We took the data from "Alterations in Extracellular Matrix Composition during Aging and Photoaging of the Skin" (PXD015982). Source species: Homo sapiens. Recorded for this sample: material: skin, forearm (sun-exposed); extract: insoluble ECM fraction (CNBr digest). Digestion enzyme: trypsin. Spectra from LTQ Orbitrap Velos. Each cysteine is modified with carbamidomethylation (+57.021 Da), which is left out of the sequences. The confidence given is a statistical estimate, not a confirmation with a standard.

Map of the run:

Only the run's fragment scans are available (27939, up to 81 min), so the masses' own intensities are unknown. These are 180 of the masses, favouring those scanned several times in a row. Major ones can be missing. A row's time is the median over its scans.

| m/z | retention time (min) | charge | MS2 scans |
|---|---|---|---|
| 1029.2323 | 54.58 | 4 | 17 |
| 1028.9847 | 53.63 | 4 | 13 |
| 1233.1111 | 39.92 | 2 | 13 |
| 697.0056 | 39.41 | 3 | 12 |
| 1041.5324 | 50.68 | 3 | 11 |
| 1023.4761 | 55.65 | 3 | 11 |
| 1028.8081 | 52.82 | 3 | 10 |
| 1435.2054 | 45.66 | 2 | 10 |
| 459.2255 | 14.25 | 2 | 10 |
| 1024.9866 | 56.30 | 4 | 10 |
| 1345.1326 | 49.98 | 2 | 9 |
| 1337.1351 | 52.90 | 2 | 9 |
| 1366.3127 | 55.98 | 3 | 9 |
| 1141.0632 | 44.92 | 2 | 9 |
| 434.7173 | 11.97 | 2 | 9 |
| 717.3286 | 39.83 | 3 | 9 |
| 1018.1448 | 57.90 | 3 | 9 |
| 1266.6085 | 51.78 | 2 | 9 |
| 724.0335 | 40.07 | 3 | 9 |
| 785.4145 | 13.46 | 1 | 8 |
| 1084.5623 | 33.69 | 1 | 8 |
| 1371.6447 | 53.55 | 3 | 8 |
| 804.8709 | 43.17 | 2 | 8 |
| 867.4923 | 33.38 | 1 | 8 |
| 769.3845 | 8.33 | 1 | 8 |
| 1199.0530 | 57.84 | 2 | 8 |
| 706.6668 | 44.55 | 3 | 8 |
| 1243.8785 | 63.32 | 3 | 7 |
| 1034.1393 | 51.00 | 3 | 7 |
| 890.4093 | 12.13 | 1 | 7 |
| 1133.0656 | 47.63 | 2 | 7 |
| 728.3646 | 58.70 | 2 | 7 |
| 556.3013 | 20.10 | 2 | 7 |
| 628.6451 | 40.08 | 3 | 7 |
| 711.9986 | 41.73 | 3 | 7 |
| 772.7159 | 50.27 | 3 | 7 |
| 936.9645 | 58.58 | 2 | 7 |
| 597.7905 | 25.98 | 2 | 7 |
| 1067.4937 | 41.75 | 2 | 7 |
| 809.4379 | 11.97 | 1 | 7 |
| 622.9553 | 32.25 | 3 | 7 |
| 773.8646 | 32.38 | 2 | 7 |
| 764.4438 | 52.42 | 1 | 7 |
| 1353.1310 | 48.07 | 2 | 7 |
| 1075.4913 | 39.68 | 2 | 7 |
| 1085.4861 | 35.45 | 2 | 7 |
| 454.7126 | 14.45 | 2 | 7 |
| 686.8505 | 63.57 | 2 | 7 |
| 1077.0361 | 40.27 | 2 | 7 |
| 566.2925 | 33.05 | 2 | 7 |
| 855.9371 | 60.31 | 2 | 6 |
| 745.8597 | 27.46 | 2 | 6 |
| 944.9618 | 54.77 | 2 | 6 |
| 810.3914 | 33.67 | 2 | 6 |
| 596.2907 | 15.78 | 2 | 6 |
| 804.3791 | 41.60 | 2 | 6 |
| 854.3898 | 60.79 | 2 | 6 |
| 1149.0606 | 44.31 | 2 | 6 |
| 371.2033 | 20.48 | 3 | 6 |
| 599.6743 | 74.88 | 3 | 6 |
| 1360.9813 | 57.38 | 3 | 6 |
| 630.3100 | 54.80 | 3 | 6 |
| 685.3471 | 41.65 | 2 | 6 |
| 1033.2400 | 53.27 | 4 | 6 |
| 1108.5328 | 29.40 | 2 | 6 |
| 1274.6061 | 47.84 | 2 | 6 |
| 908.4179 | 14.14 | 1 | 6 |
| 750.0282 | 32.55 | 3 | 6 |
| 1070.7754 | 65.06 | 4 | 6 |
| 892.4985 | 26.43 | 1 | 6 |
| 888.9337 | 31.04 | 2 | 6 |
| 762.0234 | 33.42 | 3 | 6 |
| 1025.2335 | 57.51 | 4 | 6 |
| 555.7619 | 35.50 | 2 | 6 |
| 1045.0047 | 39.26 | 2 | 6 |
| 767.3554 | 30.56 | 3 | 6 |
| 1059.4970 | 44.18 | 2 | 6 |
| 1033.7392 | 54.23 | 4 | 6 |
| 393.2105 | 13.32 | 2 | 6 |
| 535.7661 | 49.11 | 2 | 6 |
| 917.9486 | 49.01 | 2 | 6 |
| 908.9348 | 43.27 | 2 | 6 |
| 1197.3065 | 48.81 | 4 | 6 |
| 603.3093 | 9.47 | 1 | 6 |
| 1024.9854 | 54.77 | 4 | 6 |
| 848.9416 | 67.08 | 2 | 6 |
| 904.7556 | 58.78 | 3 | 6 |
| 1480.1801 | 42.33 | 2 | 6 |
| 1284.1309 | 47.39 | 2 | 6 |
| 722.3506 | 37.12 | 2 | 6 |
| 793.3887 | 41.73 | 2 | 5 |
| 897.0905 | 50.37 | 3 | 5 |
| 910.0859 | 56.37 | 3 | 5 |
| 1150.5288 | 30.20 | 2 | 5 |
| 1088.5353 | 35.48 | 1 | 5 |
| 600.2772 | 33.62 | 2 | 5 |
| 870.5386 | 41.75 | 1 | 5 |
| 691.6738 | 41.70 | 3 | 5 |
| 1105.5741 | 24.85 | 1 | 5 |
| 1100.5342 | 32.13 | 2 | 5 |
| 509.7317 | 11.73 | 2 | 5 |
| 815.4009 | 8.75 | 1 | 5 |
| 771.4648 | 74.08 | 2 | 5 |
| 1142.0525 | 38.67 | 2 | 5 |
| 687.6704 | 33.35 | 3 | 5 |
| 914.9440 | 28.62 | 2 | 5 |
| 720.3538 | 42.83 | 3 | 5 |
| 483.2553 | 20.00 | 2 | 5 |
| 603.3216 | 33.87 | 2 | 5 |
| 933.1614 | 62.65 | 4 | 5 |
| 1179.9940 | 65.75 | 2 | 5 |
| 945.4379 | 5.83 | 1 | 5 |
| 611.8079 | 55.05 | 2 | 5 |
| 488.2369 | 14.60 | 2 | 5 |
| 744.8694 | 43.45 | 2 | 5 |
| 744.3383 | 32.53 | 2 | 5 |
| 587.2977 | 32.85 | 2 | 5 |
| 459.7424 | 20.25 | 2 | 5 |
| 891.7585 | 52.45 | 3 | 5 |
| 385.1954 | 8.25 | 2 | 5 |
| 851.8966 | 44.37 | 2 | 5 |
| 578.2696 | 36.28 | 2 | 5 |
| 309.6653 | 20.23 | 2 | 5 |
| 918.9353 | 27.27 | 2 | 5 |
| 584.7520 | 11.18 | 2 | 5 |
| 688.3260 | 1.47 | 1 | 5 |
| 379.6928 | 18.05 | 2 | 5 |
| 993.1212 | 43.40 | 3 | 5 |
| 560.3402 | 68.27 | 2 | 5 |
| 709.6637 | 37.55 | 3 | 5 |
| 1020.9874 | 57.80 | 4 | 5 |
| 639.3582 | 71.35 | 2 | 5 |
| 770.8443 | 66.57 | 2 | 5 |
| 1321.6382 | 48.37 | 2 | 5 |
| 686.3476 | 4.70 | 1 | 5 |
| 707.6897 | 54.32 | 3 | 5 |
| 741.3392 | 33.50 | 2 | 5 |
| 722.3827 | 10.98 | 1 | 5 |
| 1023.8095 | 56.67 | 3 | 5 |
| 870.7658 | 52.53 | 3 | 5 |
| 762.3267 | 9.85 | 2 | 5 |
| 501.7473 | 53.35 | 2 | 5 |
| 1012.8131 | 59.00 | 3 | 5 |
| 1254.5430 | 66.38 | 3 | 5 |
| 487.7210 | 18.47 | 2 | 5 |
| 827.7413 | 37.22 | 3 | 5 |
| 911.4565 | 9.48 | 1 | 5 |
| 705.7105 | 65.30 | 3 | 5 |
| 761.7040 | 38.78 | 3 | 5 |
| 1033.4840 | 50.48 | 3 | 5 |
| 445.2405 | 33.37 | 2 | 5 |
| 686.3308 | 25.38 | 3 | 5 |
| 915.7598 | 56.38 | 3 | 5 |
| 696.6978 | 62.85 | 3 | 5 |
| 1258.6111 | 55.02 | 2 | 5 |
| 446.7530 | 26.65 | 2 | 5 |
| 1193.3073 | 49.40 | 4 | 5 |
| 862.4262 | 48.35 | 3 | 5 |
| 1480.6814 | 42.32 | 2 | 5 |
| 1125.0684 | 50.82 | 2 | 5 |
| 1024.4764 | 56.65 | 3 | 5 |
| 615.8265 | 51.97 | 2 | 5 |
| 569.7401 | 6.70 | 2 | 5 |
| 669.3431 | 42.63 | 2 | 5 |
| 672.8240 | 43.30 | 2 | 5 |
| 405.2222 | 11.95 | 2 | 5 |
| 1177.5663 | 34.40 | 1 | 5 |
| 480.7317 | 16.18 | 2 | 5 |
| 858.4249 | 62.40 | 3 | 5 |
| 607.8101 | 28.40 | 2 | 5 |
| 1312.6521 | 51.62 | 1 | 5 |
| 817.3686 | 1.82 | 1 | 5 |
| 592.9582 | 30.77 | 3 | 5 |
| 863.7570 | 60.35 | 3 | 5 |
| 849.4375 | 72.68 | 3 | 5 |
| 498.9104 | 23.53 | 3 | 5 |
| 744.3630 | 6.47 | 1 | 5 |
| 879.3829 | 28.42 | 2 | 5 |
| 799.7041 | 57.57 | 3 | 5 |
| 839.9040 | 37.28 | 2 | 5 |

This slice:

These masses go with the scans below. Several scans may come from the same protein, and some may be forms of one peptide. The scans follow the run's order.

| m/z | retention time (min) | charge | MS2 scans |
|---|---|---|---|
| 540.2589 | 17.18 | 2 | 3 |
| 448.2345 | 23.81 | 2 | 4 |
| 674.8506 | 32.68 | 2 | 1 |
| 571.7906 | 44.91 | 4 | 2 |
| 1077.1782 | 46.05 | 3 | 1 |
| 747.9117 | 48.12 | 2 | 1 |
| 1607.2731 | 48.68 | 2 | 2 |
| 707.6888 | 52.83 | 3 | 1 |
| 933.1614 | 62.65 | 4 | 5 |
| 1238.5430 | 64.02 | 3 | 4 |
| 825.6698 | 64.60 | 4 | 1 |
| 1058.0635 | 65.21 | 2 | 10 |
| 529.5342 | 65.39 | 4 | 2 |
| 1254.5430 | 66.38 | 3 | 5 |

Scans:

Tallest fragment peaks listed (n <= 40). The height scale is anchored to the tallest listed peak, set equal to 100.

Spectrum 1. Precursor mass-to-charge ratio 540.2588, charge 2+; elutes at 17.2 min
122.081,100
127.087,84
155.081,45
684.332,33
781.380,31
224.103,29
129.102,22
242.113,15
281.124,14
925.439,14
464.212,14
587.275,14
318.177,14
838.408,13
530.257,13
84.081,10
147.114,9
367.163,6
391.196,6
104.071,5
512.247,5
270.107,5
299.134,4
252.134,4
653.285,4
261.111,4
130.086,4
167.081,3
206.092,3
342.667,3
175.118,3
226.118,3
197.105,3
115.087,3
Suggested sequence: GPSGPPGPDGNK
P(correct): 0.99
Protein: Collagen alpha-2(I) chain (COL1A2, P08123)
Peak annotations: imm(K-NH3) = 84.08, a2 = 127.09, y1-H2O = 129.10, y1-NH3 = 130.09, y1 = 147.11, b2 = 155.08, b3-H2O = 224.10, b3 = 242.11, internal GPP = 252.13, internal GPD = 270.11, b4-H2O = 281.12, b4 = 299.13, y3 = 318.18, y7 2+ = 342.67, internal PGPD = 367.16, y8 2+ = 391.20, internal PPGPD = 464.21, y5-H2O = 512.25, y5 = 530.26, y6 = 587.28, y7 = 684.33, y8 = 781.38, y9 = 838.41, y10 = 925.44

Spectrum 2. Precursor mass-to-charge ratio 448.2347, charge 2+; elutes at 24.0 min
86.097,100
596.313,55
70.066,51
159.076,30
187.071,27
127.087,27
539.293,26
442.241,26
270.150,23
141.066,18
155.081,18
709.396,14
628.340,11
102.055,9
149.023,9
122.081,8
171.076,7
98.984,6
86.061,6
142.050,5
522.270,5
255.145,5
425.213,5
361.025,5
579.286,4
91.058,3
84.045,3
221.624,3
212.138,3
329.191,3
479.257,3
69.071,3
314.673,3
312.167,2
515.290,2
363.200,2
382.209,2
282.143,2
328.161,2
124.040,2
Suggested sequence: GEIGPP(ox)GPR
P(correct): 0.75
Protein: Collagen alpha-1(V) chain (COL5A1, P20908), if the peptide is right
Peak annotations: imm(P) = 70.07, imm(E-H2O) = 84.05, imm(L/I) = 86.10, imm(E) = 102.06, internal GP-CO = 127.09, internal GP = 155.08, a2 = 159.08, internal P(ox)G = 171.08, b2 = 187.07, y4 2+ = 221.62, y2-NH3 = 255.15, y5 2+ = 270.15, b3-H2O = 282.14, y3-NH3 = 312.17, y3 = 329.19, y4-NH3 = 425.21, y4 = 442.24, y5-NH3 = 522.27, y5 = 539.29, y6-NH3 = 579.29, y6 = 596.31, y7 = 709.40

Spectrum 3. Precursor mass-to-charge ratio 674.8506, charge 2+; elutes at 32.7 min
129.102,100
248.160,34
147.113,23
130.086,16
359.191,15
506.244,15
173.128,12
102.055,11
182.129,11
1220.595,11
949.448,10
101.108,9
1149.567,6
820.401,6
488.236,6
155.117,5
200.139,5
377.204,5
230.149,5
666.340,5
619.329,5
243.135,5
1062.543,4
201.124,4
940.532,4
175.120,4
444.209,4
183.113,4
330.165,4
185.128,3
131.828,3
Suggested sequence: KASLENSLEETK
P(correct): 0.99
Protein: Keratin, type I cytoskeletal 14 (KRT14, P02533) (or a close relative)
Peak annotations: a1 = 101.11, imm(E) = 102.06, y1-H2O = 129.10, y1-NH3 = 130.09, y1 = 147.11, internal SL-CO = 173.13, b2-H2O = 182.13, b2-NH3 = 183.11, b2 = 200.14, internal SL = 201.12, y2-H2O = 230.15, internal LE = 243.14, y2 = 248.16, internal SLE = 330.17, y3-H2O = 359.19, y3 = 377.20, internal SLEN = 444.21, y4-H2O = 488.24, y4 = 506.24, y5 = 619.33, prec-NH3 2+ = 666.34, y7 = 820.40, y8 = 949.45, y9 = 1062.54, y10 = 1149.57, y11 = 1220.60

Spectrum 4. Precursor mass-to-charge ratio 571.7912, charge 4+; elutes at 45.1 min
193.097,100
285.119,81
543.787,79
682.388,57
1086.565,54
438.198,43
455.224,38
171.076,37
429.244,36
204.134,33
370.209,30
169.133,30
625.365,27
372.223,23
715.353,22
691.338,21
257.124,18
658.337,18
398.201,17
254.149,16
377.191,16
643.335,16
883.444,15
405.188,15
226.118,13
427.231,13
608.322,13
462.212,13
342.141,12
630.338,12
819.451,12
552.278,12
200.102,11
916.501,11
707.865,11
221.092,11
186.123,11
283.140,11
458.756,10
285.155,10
Suggested sequence: GYP(ox)GNIGPVGAAGAP(ox)GPHGPVGPAGK
P(correct): 0.35
Protein: Collagen alpha-2(I) chain (COL1A2, P08123), if the peptide is right
Peak annotations: internal P(ox)G = 171.08, y2-H2O = 186.12, a2 = 193.10, internal GAA = 200.10, y2 = 204.13, b2 = 221.09, internal GPA = 226.12, internal GPV = 254.15, internal GAAG = 257.12, internal GPAG = 283.14, internal P(ox)GN = 285.12, internal GNI = 285.16, y4 = 372.22, internal P(ox)GNI = 398.20, internal P(ox)GPH = 405.19, y5 = 429.24, internal P(ox)GNIG = 455.22, y10 2+ = 458.76, internal P(ox)GPHG = 462.21, y12 2+ = 543.79, internal P(ox)GNIGP = 552.28, y7 = 625.37, y15 2+ = 643.34, y8 = 682.39, y9 = 819.45, y10 = 916.50, y12 = 1086.57

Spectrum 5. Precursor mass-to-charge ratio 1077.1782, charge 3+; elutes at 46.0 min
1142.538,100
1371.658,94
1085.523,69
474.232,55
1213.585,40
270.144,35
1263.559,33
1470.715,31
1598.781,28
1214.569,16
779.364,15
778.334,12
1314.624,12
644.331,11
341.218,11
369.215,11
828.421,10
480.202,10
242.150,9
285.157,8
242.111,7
Suggested sequence: GPSGPP(ox)GPDGNKGEP(ox)GVVGAVGTAGP(ox)SGPSGLP(ox)GER
P(correct): 0.30
Protein: Collagen alpha-2(I) chain (COL1A2, P08123), if the peptide is right
Peak annotations: b3 = 242.11, internal P(ox)GV = 270.14, y5-H2O 2+ = 285.16, internal P(ox)GVV = 369.22, y4 = 474.23, y6 = 644.33, b9 = 778.33, y8 = 828.42, y11 = 1085.52, y12 = 1142.54, y13 = 1213.59, b14 = 1263.56, y14 = 1314.62, y15 = 1371.66, y16 = 1470.72, y18 = 1598.78

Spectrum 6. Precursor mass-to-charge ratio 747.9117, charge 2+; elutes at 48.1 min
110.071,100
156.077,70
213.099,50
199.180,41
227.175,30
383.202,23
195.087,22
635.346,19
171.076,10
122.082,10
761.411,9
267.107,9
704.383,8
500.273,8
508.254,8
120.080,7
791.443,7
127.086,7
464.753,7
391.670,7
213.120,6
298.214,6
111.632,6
Suggested sequence: IIAAHEVGHALGLGH
P(correct): 0.99
Protein: Matrix metalloproteinase-19 (MMP19, Q99542)
Peak annotations: imm(H) = 110.07, y1 = 156.08, y2-H2O = 195.09, a2 = 199.18, y2 = 213.10, b2 = 227.18, internal HE = 267.11, b3 = 298.21, y4 = 383.20, b9 2+ = 464.75, b10 2+ = 500.27, b6 = 635.35, y7 = 704.38, y8 = 761.41, b8 = 791.44

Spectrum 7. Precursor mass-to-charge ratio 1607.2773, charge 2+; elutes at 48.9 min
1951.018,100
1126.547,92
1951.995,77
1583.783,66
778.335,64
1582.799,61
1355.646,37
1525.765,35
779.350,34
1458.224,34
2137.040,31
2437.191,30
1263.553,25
Suggested sequence: GPSGPP(ox)GPDGNKGEP(ox)GVVGAVGTAGPSGPSGLP(ox)GER
P(correct): 0.30
Protein: Collagen alpha-2(I) chain (COL1A2, P08123), if the peptide is right
Peak annotations: b9 = 778.34, y12 = 1126.55, b14 = 1263.55, y15 = 1355.65, y32 2+ = 1458.22, y17 = 1525.77, y18 = 1582.80, y22 = 1951.02, y24 = 2137.04

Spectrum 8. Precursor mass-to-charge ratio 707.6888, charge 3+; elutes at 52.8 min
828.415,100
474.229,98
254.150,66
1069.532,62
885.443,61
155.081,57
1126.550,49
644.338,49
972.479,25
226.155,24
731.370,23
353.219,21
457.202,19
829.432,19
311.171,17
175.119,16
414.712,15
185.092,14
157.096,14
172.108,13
Suggested sequence: GEPGVVGAVGTAGPSGPSGLP(ox)GER
P(correct): 0.40
Protein: Collagen alpha-2(I) chain (COL1A2, P08123), if the peptide is right
Peak annotations: internal PG = 155.08, internal GV = 157.10, y1 = 175.12, internal PS = 185.09, internal PGV = 254.15, internal PGVV = 353.22, y8 2+ = 414.71, y4-NH3 = 457.20, y4 = 474.23, y6 = 644.34, y7 = 731.37, y8 = 828.42, y9 = 885.44, y10 = 972.48, y11 = 1069.53, y12 = 1126.55

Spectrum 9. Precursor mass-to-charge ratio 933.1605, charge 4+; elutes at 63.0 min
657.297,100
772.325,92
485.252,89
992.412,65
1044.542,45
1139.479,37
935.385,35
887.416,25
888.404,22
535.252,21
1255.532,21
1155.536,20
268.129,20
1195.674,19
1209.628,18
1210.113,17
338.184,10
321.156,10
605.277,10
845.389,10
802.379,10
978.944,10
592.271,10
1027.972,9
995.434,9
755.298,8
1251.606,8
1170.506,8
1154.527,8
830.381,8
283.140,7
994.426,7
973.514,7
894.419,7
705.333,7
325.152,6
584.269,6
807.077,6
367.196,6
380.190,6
Suggested sequence: GPQGHQGPAGPP(ox)GPP(ox)GP(ox)P(ox)GPPGVSGGGYDFGYDGDFYR
P(correct): 0.15
Also possible: GPQGHQGPAGP(ox)PGPP(ox)GPP(ox)GPP(ox)GVSGGGYDFGYDGDFYR 0.15
The site of the modification is ambiguous.
Protein: Collagen alpha-2(I) chain (COL1A2, P08123), if the peptide is right
Peak annotations, taking the likeliest candidate: internal GPP(ox) = 268.13, b3 = 283.14, y2-NH3 = 321.16, internal GPP(ox)G = 325.15, y2 = 338.18, y3 = 485.25, internal PP(ox)GPP(ox)G = 535.25, b6 = 605.28, y5 = 657.30, y6-NH3 = 755.30, y6 = 772.33, b9 = 830.38, b10 = 887.42, y7 = 935.39, y8 = 992.41, b23 2+ = 1027.97, y9 = 1139.48, b13 = 1154.53, b14 = 1251.61

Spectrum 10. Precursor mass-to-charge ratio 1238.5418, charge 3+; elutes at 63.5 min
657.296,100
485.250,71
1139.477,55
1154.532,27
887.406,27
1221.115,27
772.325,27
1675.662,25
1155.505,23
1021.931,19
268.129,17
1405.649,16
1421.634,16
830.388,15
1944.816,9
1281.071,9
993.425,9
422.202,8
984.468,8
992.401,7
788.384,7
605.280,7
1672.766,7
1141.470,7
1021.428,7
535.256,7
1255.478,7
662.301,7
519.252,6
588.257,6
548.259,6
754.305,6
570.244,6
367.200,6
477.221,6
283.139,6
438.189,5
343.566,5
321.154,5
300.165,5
Suggested sequence: GPQGHQGPAGPP(ox)GPPGPP(ox)GPP(ox)GVSGGGYDFGYDGDFYR
P(correct): 0.25
Also possible: GPQGHQGPAGPP(ox)GPP(ox)GPPGPP(ox)GVSGGGYDFGYDGDFYR 0.10
The site of the modification is ambiguous.
Protein: Collagen alpha-2(I) chain (COL1A2, P08123), if the peptide is right
Peak annotations, taking the likeliest candidate: internal GPP(ox) = 268.13, b3 = 283.14, y2-NH3 = 321.15, internal P(ox)GPPG = 422.20, b5 = 477.22, y3 = 485.25, internal PP(ox)GPPG = 519.25, internal PQGHQ = 548.26, y9 2+ = 570.24, b6-NH3 = 588.26, b6 = 605.28, y5 = 657.30, b7 = 662.30, y6-H2O = 754.31, y6 = 772.33, b9 = 830.39, b10 = 887.41, b11 = 984.47, y8 = 992.40, y19 2+ = 1021.43, y9 = 1139.48, b13 = 1154.53, b16 = 1405.65, b19 = 1672.77, y15 = 1675.66, y18 = 1944.82

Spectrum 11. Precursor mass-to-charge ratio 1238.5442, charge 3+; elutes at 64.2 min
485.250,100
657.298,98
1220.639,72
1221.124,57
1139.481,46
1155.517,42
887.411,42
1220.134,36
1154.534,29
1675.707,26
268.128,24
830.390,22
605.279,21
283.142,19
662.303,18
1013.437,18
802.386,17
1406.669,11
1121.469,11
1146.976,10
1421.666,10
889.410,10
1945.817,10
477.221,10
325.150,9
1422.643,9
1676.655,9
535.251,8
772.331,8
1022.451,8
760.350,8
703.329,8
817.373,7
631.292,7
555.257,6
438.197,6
Suggested sequence: GPQGHQGPAGPP(ox)GP(ox)PGP(ox)PGPPGVSGGGYDFGYDGDFYR
P(correct): 0.10
Also possible: GPQGHQGPAGP(ox)PGPP(ox)GP(ox)PGPPGVSGGGYDFGYDGDFYR 0.10; GPQGHQGPAGP(ox)PGP(ox)PGPP(ox)GPPGVSGGGYDFGYDGDFYR 0.10; GPQGHQGPAGP(ox)PGPPGP(ox)P(ox)GPPGVSGGGYDFGYDGDFYR 0.05
The site of the modification is ambiguous.
Protein: Collagen alpha-2(I) chain (COL1A2, P08123), if the peptide is right
Peak annotations, taking the likeliest candidate: internal GPP(ox) = 268.13, b3 = 283.14, internal GPP(ox)G = 325.15, internal P(ox)GP(ox)PG = 438.20, b5 = 477.22, y3 = 485.25, internal PP(ox)GP(ox)PG = 535.25, b6 = 605.28, y5 = 657.30, b7 = 662.30, y6 = 772.33, b9 = 830.39, b10 = 887.41, y19 2+ = 1013.44, y9-H2O = 1121.47, y9 = 1139.48, b13 = 1154.53, b16 = 1421.67

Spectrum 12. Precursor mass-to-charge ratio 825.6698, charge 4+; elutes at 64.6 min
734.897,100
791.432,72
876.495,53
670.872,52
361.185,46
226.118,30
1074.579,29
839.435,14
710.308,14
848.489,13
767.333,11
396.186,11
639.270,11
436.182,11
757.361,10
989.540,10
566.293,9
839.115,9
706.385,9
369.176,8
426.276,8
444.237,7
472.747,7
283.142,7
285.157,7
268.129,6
Suggested sequence: GPSGEAGTAGPP(ox)GTP(ox)GPQGLLGAP(ox)GILGLP(ox)GSRGER
P(correct): 0.30
Protein: Collagen alpha-2(I) chain (COL1A2, P08123), if the peptide is right
Peak annotations: internal PQ = 226.12, internal GPP(ox) = 268.13, internal GPQ = 283.14, y3 = 361.19, internal PP(ox)GT = 369.18, internal P(ox)GPQ = 396.19, y8 2+ = 444.24, y9 2+ = 472.75, internal P(ox)GPQGL = 566.29, b8-H2O = 639.27, y13 2+ = 670.87, y14 2+ = 706.39, b9-H2O = 710.31, y15 2+ = 734.90, y7-NH3 = 757.36, b10-H2O = 767.33, y16 2+ = 791.43, y26 3+ = 839.12, y18 2+ = 876.50

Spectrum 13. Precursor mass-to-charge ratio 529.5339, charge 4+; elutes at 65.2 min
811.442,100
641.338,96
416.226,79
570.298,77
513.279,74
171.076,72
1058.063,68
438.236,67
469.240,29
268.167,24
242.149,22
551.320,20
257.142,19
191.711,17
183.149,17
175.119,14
Suggested sequence: GLP(ox)GVAGAVGEP(ox)GPLGIAGPP(ox)GAR
P(correct): 0.35
Protein: Collagen alpha-2(I) chain (COL1A2, P08123), if the peptide is right
Peak annotations: internal P(ox)G = 171.08, y1 = 175.12, internal GIA = 242.15, y5 2+ = 257.14, internal GPL = 268.17, y4 = 416.23, internal P(ox)GPLG = 438.24, internal P(ox)GVAGA = 469.24, y5 = 513.28, internal P(ox)GPLGI = 551.32, y6 = 570.30, y7 = 641.34, y9 = 811.44, prec 2+ = 1058.06

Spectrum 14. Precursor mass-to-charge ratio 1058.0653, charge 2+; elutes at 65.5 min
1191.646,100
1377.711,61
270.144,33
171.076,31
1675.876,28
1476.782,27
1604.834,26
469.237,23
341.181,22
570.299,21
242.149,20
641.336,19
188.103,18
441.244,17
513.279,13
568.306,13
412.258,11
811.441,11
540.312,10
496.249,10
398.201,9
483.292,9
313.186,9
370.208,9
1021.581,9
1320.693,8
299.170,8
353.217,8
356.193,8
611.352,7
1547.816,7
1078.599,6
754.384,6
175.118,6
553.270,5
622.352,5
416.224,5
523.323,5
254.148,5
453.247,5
Suggested sequence: GLP(ox)GVAGAVGEP(ox)GPLGIAGPP(ox)GAR
P(correct): 0.70
Protein: Collagen alpha-2(I) chain (COL1A2, P08123), if the peptide is right
Peak annotations: internal P(ox)G = 171.08, y1 = 175.12, internal GIA = 242.15, internal P(ox)GV = 270.14, internal VAGA = 299.17, a4 = 313.19, b4 = 341.18, internal P(ox)GVAG = 398.20, y4 = 416.22, internal P(ox)GVAGA = 469.24, y5-NH3 = 496.25, y5 = 513.28, a7 = 540.31, y6-NH3 = 553.27, b7 = 568.31, y6 = 570.30, y7 = 641.34, y9 = 811.44, y11 = 1021.58, y12 = 1078.60, y13 = 1191.65, y14 = 1320.69, y15 = 1377.71, y16 = 1476.78, y17 = 1547.82, y18 = 1604.83, y19 = 1675.88

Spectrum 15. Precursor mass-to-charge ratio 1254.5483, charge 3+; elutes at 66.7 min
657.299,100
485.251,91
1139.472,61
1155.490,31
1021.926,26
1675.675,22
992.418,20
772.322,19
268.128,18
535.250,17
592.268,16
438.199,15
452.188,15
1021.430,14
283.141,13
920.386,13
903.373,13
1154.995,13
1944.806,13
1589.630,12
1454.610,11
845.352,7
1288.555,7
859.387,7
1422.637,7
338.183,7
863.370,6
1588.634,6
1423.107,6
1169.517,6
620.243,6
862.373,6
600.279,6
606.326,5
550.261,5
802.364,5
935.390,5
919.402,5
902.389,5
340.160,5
Suggested sequence: GPQGH(ox)QGP(ox)AGPP(ox)GP(ox)PGP(ox)PGPP(ox)GVSGGGYDFGYDGDFYR
P(correct): 0.15
Also possible: GP(ox)QGHQGP(ox)AGPP(ox)GP(ox)PGP(ox)PGPP(ox)GVSGGGYDFGYDGDFYR 0.10
The site of the modification is ambiguous.
Protein: Collagen alpha-2(I) chain (COL1A2, P08123), if the peptide is right
Peak annotations, taking the likeliest candidate: internal GPP(ox) = 268.13, b3 = 283.14, y2 = 338.18, b4 = 340.16, internal P(ox)GP(ox)PG = 438.20, internal H(ox)QGP(ox) = 452.19, y3 = 485.25, internal PP(ox)GP(ox)PG = 535.25, y4 = 600.28, y5 = 657.30, y6 = 772.32, b9-NH3 = 845.35, b9 = 862.37, b10 = 919.40, y7 = 935.39, y8 = 992.42, y19 2+ = 1021.43, y19 2+ 13C = 1021.93, y9 = 1139.47, y22 2+ = 1155.00, y22 2+ 13C = 1155.49, y25 2+ = 1288.56, y14 = 1588.63, y14 13C = 1589.63, y15 = 1675.68, y18 = 1944.81

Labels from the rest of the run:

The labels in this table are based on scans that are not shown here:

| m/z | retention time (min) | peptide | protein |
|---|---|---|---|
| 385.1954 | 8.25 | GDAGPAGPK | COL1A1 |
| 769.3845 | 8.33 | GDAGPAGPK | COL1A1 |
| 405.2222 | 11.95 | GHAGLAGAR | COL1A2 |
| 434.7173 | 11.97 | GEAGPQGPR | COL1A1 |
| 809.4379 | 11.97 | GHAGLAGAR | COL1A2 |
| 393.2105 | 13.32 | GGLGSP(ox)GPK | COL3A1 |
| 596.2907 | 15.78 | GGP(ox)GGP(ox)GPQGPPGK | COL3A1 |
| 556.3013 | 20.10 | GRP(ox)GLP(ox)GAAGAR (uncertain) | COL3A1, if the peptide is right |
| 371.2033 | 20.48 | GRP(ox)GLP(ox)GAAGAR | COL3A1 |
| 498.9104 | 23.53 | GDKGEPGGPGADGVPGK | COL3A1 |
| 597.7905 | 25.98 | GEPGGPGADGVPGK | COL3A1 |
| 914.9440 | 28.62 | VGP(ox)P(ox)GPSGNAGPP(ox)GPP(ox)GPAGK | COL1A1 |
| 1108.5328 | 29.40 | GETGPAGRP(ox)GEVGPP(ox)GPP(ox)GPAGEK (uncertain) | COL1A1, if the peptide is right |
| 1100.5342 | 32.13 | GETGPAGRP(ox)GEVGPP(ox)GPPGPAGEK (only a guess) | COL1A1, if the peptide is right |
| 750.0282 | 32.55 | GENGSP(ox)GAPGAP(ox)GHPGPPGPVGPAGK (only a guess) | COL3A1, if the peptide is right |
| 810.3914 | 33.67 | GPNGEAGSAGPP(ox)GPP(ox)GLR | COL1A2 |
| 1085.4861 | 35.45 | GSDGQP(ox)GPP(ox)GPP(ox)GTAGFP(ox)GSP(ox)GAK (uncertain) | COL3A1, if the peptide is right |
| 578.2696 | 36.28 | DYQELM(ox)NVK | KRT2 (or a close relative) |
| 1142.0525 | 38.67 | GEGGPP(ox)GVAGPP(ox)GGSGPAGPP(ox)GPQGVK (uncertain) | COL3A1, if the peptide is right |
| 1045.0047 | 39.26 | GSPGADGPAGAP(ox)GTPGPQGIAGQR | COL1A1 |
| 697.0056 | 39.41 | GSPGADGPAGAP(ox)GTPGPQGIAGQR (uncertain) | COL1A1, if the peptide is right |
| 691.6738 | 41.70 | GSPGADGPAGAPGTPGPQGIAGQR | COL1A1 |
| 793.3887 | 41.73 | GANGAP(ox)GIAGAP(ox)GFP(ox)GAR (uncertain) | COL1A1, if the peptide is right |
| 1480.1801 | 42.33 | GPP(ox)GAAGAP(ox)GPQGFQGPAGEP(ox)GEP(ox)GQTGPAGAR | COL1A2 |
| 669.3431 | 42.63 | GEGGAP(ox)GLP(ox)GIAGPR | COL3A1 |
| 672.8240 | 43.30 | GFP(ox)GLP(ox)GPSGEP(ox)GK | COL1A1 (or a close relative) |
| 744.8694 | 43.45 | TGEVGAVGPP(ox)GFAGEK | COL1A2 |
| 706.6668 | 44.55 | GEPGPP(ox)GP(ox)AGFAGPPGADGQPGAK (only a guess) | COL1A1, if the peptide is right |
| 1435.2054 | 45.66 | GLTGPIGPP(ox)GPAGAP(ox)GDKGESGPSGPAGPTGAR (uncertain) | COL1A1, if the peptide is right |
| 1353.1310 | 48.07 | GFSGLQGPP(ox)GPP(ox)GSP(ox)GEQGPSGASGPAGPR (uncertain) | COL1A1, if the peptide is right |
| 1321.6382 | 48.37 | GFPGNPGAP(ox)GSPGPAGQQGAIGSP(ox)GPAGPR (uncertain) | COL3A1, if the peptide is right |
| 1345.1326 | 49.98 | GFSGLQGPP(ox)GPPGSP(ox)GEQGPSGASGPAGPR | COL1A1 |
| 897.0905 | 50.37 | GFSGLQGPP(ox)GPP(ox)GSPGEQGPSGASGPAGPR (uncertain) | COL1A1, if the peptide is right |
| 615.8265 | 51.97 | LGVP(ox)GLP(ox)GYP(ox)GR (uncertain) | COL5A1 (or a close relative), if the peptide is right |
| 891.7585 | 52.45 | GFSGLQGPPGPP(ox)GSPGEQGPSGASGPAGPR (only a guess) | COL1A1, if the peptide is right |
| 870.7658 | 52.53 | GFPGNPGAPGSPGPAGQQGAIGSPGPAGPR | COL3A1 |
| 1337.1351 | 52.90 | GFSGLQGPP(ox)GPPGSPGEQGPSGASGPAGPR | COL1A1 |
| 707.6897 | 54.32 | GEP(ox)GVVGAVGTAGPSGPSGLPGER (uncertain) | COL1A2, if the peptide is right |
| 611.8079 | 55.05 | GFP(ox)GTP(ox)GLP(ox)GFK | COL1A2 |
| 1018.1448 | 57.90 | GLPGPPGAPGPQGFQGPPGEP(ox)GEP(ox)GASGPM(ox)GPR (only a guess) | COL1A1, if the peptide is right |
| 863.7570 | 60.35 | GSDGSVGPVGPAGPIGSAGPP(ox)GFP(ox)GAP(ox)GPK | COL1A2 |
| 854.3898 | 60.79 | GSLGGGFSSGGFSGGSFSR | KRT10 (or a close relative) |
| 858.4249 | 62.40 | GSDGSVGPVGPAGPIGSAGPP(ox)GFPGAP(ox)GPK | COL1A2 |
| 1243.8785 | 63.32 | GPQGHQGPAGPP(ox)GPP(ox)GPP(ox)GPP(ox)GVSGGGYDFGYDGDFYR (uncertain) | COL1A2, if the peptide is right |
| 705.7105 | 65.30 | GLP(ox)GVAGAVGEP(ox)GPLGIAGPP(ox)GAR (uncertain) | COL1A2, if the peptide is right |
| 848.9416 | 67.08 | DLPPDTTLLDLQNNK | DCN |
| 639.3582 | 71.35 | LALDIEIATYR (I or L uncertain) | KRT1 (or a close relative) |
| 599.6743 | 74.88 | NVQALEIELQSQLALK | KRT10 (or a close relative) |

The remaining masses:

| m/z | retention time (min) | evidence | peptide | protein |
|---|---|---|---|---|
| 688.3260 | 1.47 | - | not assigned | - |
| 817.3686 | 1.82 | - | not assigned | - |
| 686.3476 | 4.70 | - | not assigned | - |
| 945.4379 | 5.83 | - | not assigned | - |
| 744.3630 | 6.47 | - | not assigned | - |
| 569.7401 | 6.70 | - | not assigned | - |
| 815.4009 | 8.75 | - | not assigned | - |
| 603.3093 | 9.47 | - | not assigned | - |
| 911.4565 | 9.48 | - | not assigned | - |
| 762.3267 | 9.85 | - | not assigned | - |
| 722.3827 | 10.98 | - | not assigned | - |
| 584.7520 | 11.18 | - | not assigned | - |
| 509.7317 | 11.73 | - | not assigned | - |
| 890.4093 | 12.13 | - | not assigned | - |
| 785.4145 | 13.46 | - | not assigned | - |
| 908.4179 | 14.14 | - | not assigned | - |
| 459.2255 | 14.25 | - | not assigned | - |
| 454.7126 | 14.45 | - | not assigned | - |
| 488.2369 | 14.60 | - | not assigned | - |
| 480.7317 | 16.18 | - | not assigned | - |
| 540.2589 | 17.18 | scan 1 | GPSGPPGPDGNK | COL1A2 |
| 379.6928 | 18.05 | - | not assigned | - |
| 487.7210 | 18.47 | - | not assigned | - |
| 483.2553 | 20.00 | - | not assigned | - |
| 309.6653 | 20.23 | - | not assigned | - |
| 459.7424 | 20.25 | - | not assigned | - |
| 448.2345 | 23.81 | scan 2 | GEIGPP(ox)GPR (uncertain) | COL5A1, if the peptide is right |
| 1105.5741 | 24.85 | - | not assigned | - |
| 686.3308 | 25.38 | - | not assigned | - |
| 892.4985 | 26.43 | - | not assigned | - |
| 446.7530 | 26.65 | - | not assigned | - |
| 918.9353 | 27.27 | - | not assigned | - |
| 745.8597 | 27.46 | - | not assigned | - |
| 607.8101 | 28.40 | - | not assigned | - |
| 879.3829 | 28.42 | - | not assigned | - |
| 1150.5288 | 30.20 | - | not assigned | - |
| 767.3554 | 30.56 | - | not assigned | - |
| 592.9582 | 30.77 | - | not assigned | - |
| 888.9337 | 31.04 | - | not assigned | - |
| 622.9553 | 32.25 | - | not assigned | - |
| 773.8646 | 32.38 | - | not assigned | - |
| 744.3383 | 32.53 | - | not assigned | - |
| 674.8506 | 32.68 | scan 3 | KASLENSLEETK | KRT14 (or a close relative) |
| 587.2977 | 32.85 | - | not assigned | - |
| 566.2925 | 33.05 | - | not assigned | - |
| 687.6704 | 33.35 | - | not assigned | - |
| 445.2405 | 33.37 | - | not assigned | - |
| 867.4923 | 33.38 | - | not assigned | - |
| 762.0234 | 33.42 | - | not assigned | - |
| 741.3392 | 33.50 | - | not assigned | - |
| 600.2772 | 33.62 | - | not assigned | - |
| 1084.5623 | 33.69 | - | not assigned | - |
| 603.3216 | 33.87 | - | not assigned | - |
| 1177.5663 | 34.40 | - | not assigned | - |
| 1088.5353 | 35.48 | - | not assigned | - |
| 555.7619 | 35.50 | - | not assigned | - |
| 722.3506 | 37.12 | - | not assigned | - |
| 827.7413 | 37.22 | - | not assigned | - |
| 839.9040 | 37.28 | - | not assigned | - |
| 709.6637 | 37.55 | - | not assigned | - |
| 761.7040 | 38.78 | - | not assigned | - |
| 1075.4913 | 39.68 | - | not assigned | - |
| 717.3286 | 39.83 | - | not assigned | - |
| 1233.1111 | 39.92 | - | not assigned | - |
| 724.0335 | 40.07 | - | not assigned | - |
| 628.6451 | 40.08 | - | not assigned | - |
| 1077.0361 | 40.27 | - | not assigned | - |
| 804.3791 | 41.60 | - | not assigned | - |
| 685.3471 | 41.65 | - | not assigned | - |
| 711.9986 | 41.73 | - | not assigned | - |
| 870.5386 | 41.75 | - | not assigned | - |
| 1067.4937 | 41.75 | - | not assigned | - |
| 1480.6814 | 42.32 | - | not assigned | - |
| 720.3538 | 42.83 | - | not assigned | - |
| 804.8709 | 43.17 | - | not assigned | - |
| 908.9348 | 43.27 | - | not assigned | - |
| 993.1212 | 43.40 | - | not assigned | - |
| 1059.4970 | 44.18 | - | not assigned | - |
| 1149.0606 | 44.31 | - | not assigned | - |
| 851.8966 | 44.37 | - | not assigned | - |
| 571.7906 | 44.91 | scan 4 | GYP(ox)GNIGPVGAAGAP(ox)GPHGPVGPAGK (only a guess) | COL1A2, if the peptide is right |
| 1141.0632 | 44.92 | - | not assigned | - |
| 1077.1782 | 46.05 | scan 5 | GPSGPP(ox)GPDGNKGEP(ox)GVVGAVGTAGP(ox)SGPSGLP(ox)GER (only a guess) | COL1A2, if the peptide is right |
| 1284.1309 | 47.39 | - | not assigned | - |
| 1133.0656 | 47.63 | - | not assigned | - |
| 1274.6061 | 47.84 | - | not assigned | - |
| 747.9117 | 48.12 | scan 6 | IIAAHEVGHALGLGH | MMP19 |
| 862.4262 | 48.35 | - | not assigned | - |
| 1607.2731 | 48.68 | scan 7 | GPSGPP(ox)GPDGNKGEP(ox)GVVGAVGTAGPSGPSGLP(ox)GER (only a guess) | COL1A2, if the peptide is right |
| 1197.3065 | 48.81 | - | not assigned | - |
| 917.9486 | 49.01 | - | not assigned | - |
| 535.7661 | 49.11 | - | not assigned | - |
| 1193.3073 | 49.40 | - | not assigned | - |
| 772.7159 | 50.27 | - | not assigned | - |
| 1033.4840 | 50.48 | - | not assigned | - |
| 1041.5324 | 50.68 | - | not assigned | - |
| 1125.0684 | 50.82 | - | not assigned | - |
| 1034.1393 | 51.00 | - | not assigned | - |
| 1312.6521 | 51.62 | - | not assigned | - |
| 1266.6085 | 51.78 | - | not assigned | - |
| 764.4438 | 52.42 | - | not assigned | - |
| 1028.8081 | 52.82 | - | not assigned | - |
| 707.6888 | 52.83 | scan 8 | GEPGVVGAVGTAGPSGPSGLP(ox)GER (only a guess) | COL1A2, if the peptide is right |
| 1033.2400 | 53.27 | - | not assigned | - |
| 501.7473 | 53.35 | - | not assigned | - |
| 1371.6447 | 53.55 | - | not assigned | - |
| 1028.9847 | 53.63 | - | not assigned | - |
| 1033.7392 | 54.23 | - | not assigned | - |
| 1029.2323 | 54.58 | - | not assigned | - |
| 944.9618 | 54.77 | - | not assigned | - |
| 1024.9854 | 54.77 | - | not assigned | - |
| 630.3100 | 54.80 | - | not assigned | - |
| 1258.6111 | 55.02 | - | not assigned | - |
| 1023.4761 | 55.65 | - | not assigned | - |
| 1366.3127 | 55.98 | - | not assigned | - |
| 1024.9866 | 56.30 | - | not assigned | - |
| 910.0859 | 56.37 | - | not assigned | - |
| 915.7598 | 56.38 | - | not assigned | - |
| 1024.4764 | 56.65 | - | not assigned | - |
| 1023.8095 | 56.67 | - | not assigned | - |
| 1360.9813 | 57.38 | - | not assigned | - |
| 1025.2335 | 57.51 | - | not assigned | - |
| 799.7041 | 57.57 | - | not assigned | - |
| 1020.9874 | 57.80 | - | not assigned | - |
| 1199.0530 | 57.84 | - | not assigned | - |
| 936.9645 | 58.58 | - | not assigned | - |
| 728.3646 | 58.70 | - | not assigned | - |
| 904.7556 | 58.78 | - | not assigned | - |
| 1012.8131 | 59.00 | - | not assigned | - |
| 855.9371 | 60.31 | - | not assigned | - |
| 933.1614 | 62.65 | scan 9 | GPQGHQGPAGPP(ox)GPP(ox)GP(ox)P(ox)GPPGVSGGGYDFGYDGDFYR (only a guess) | COL1A2, if the peptide is right |
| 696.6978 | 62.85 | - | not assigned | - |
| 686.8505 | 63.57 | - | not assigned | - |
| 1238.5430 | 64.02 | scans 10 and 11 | GPQGHQGPAGPP(ox)GPPGPP(ox)GPP(ox)GVSGGGYDFGYDGDFYR (only a guess) | COL1A2, if the peptide is right |
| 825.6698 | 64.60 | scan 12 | GPSGEAGTAGPP(ox)GTP(ox)GPQGLLGAP(ox)GILGLP(ox)GSRGER (only a guess) | COL1A2, if the peptide is right |
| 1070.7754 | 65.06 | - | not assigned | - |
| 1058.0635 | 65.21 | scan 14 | GLP(ox)GVAGAVGEP(ox)GPLGIAGPP(ox)GAR (uncertain) | COL1A2, if the peptide is right |
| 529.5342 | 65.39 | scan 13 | GLP(ox)GVAGAVGEP(ox)GPLGIAGPP(ox)GAR (only a guess) | COL1A2, if the peptide is right |
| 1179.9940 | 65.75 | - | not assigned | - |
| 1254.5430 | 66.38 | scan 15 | GPQGH(ox)QGP(ox)AGPP(ox)GP(ox)PGP(ox)PGPP(ox)GVSGGGYDFGYDGDFYR (only a guess) | COL1A2, if the peptide is right |
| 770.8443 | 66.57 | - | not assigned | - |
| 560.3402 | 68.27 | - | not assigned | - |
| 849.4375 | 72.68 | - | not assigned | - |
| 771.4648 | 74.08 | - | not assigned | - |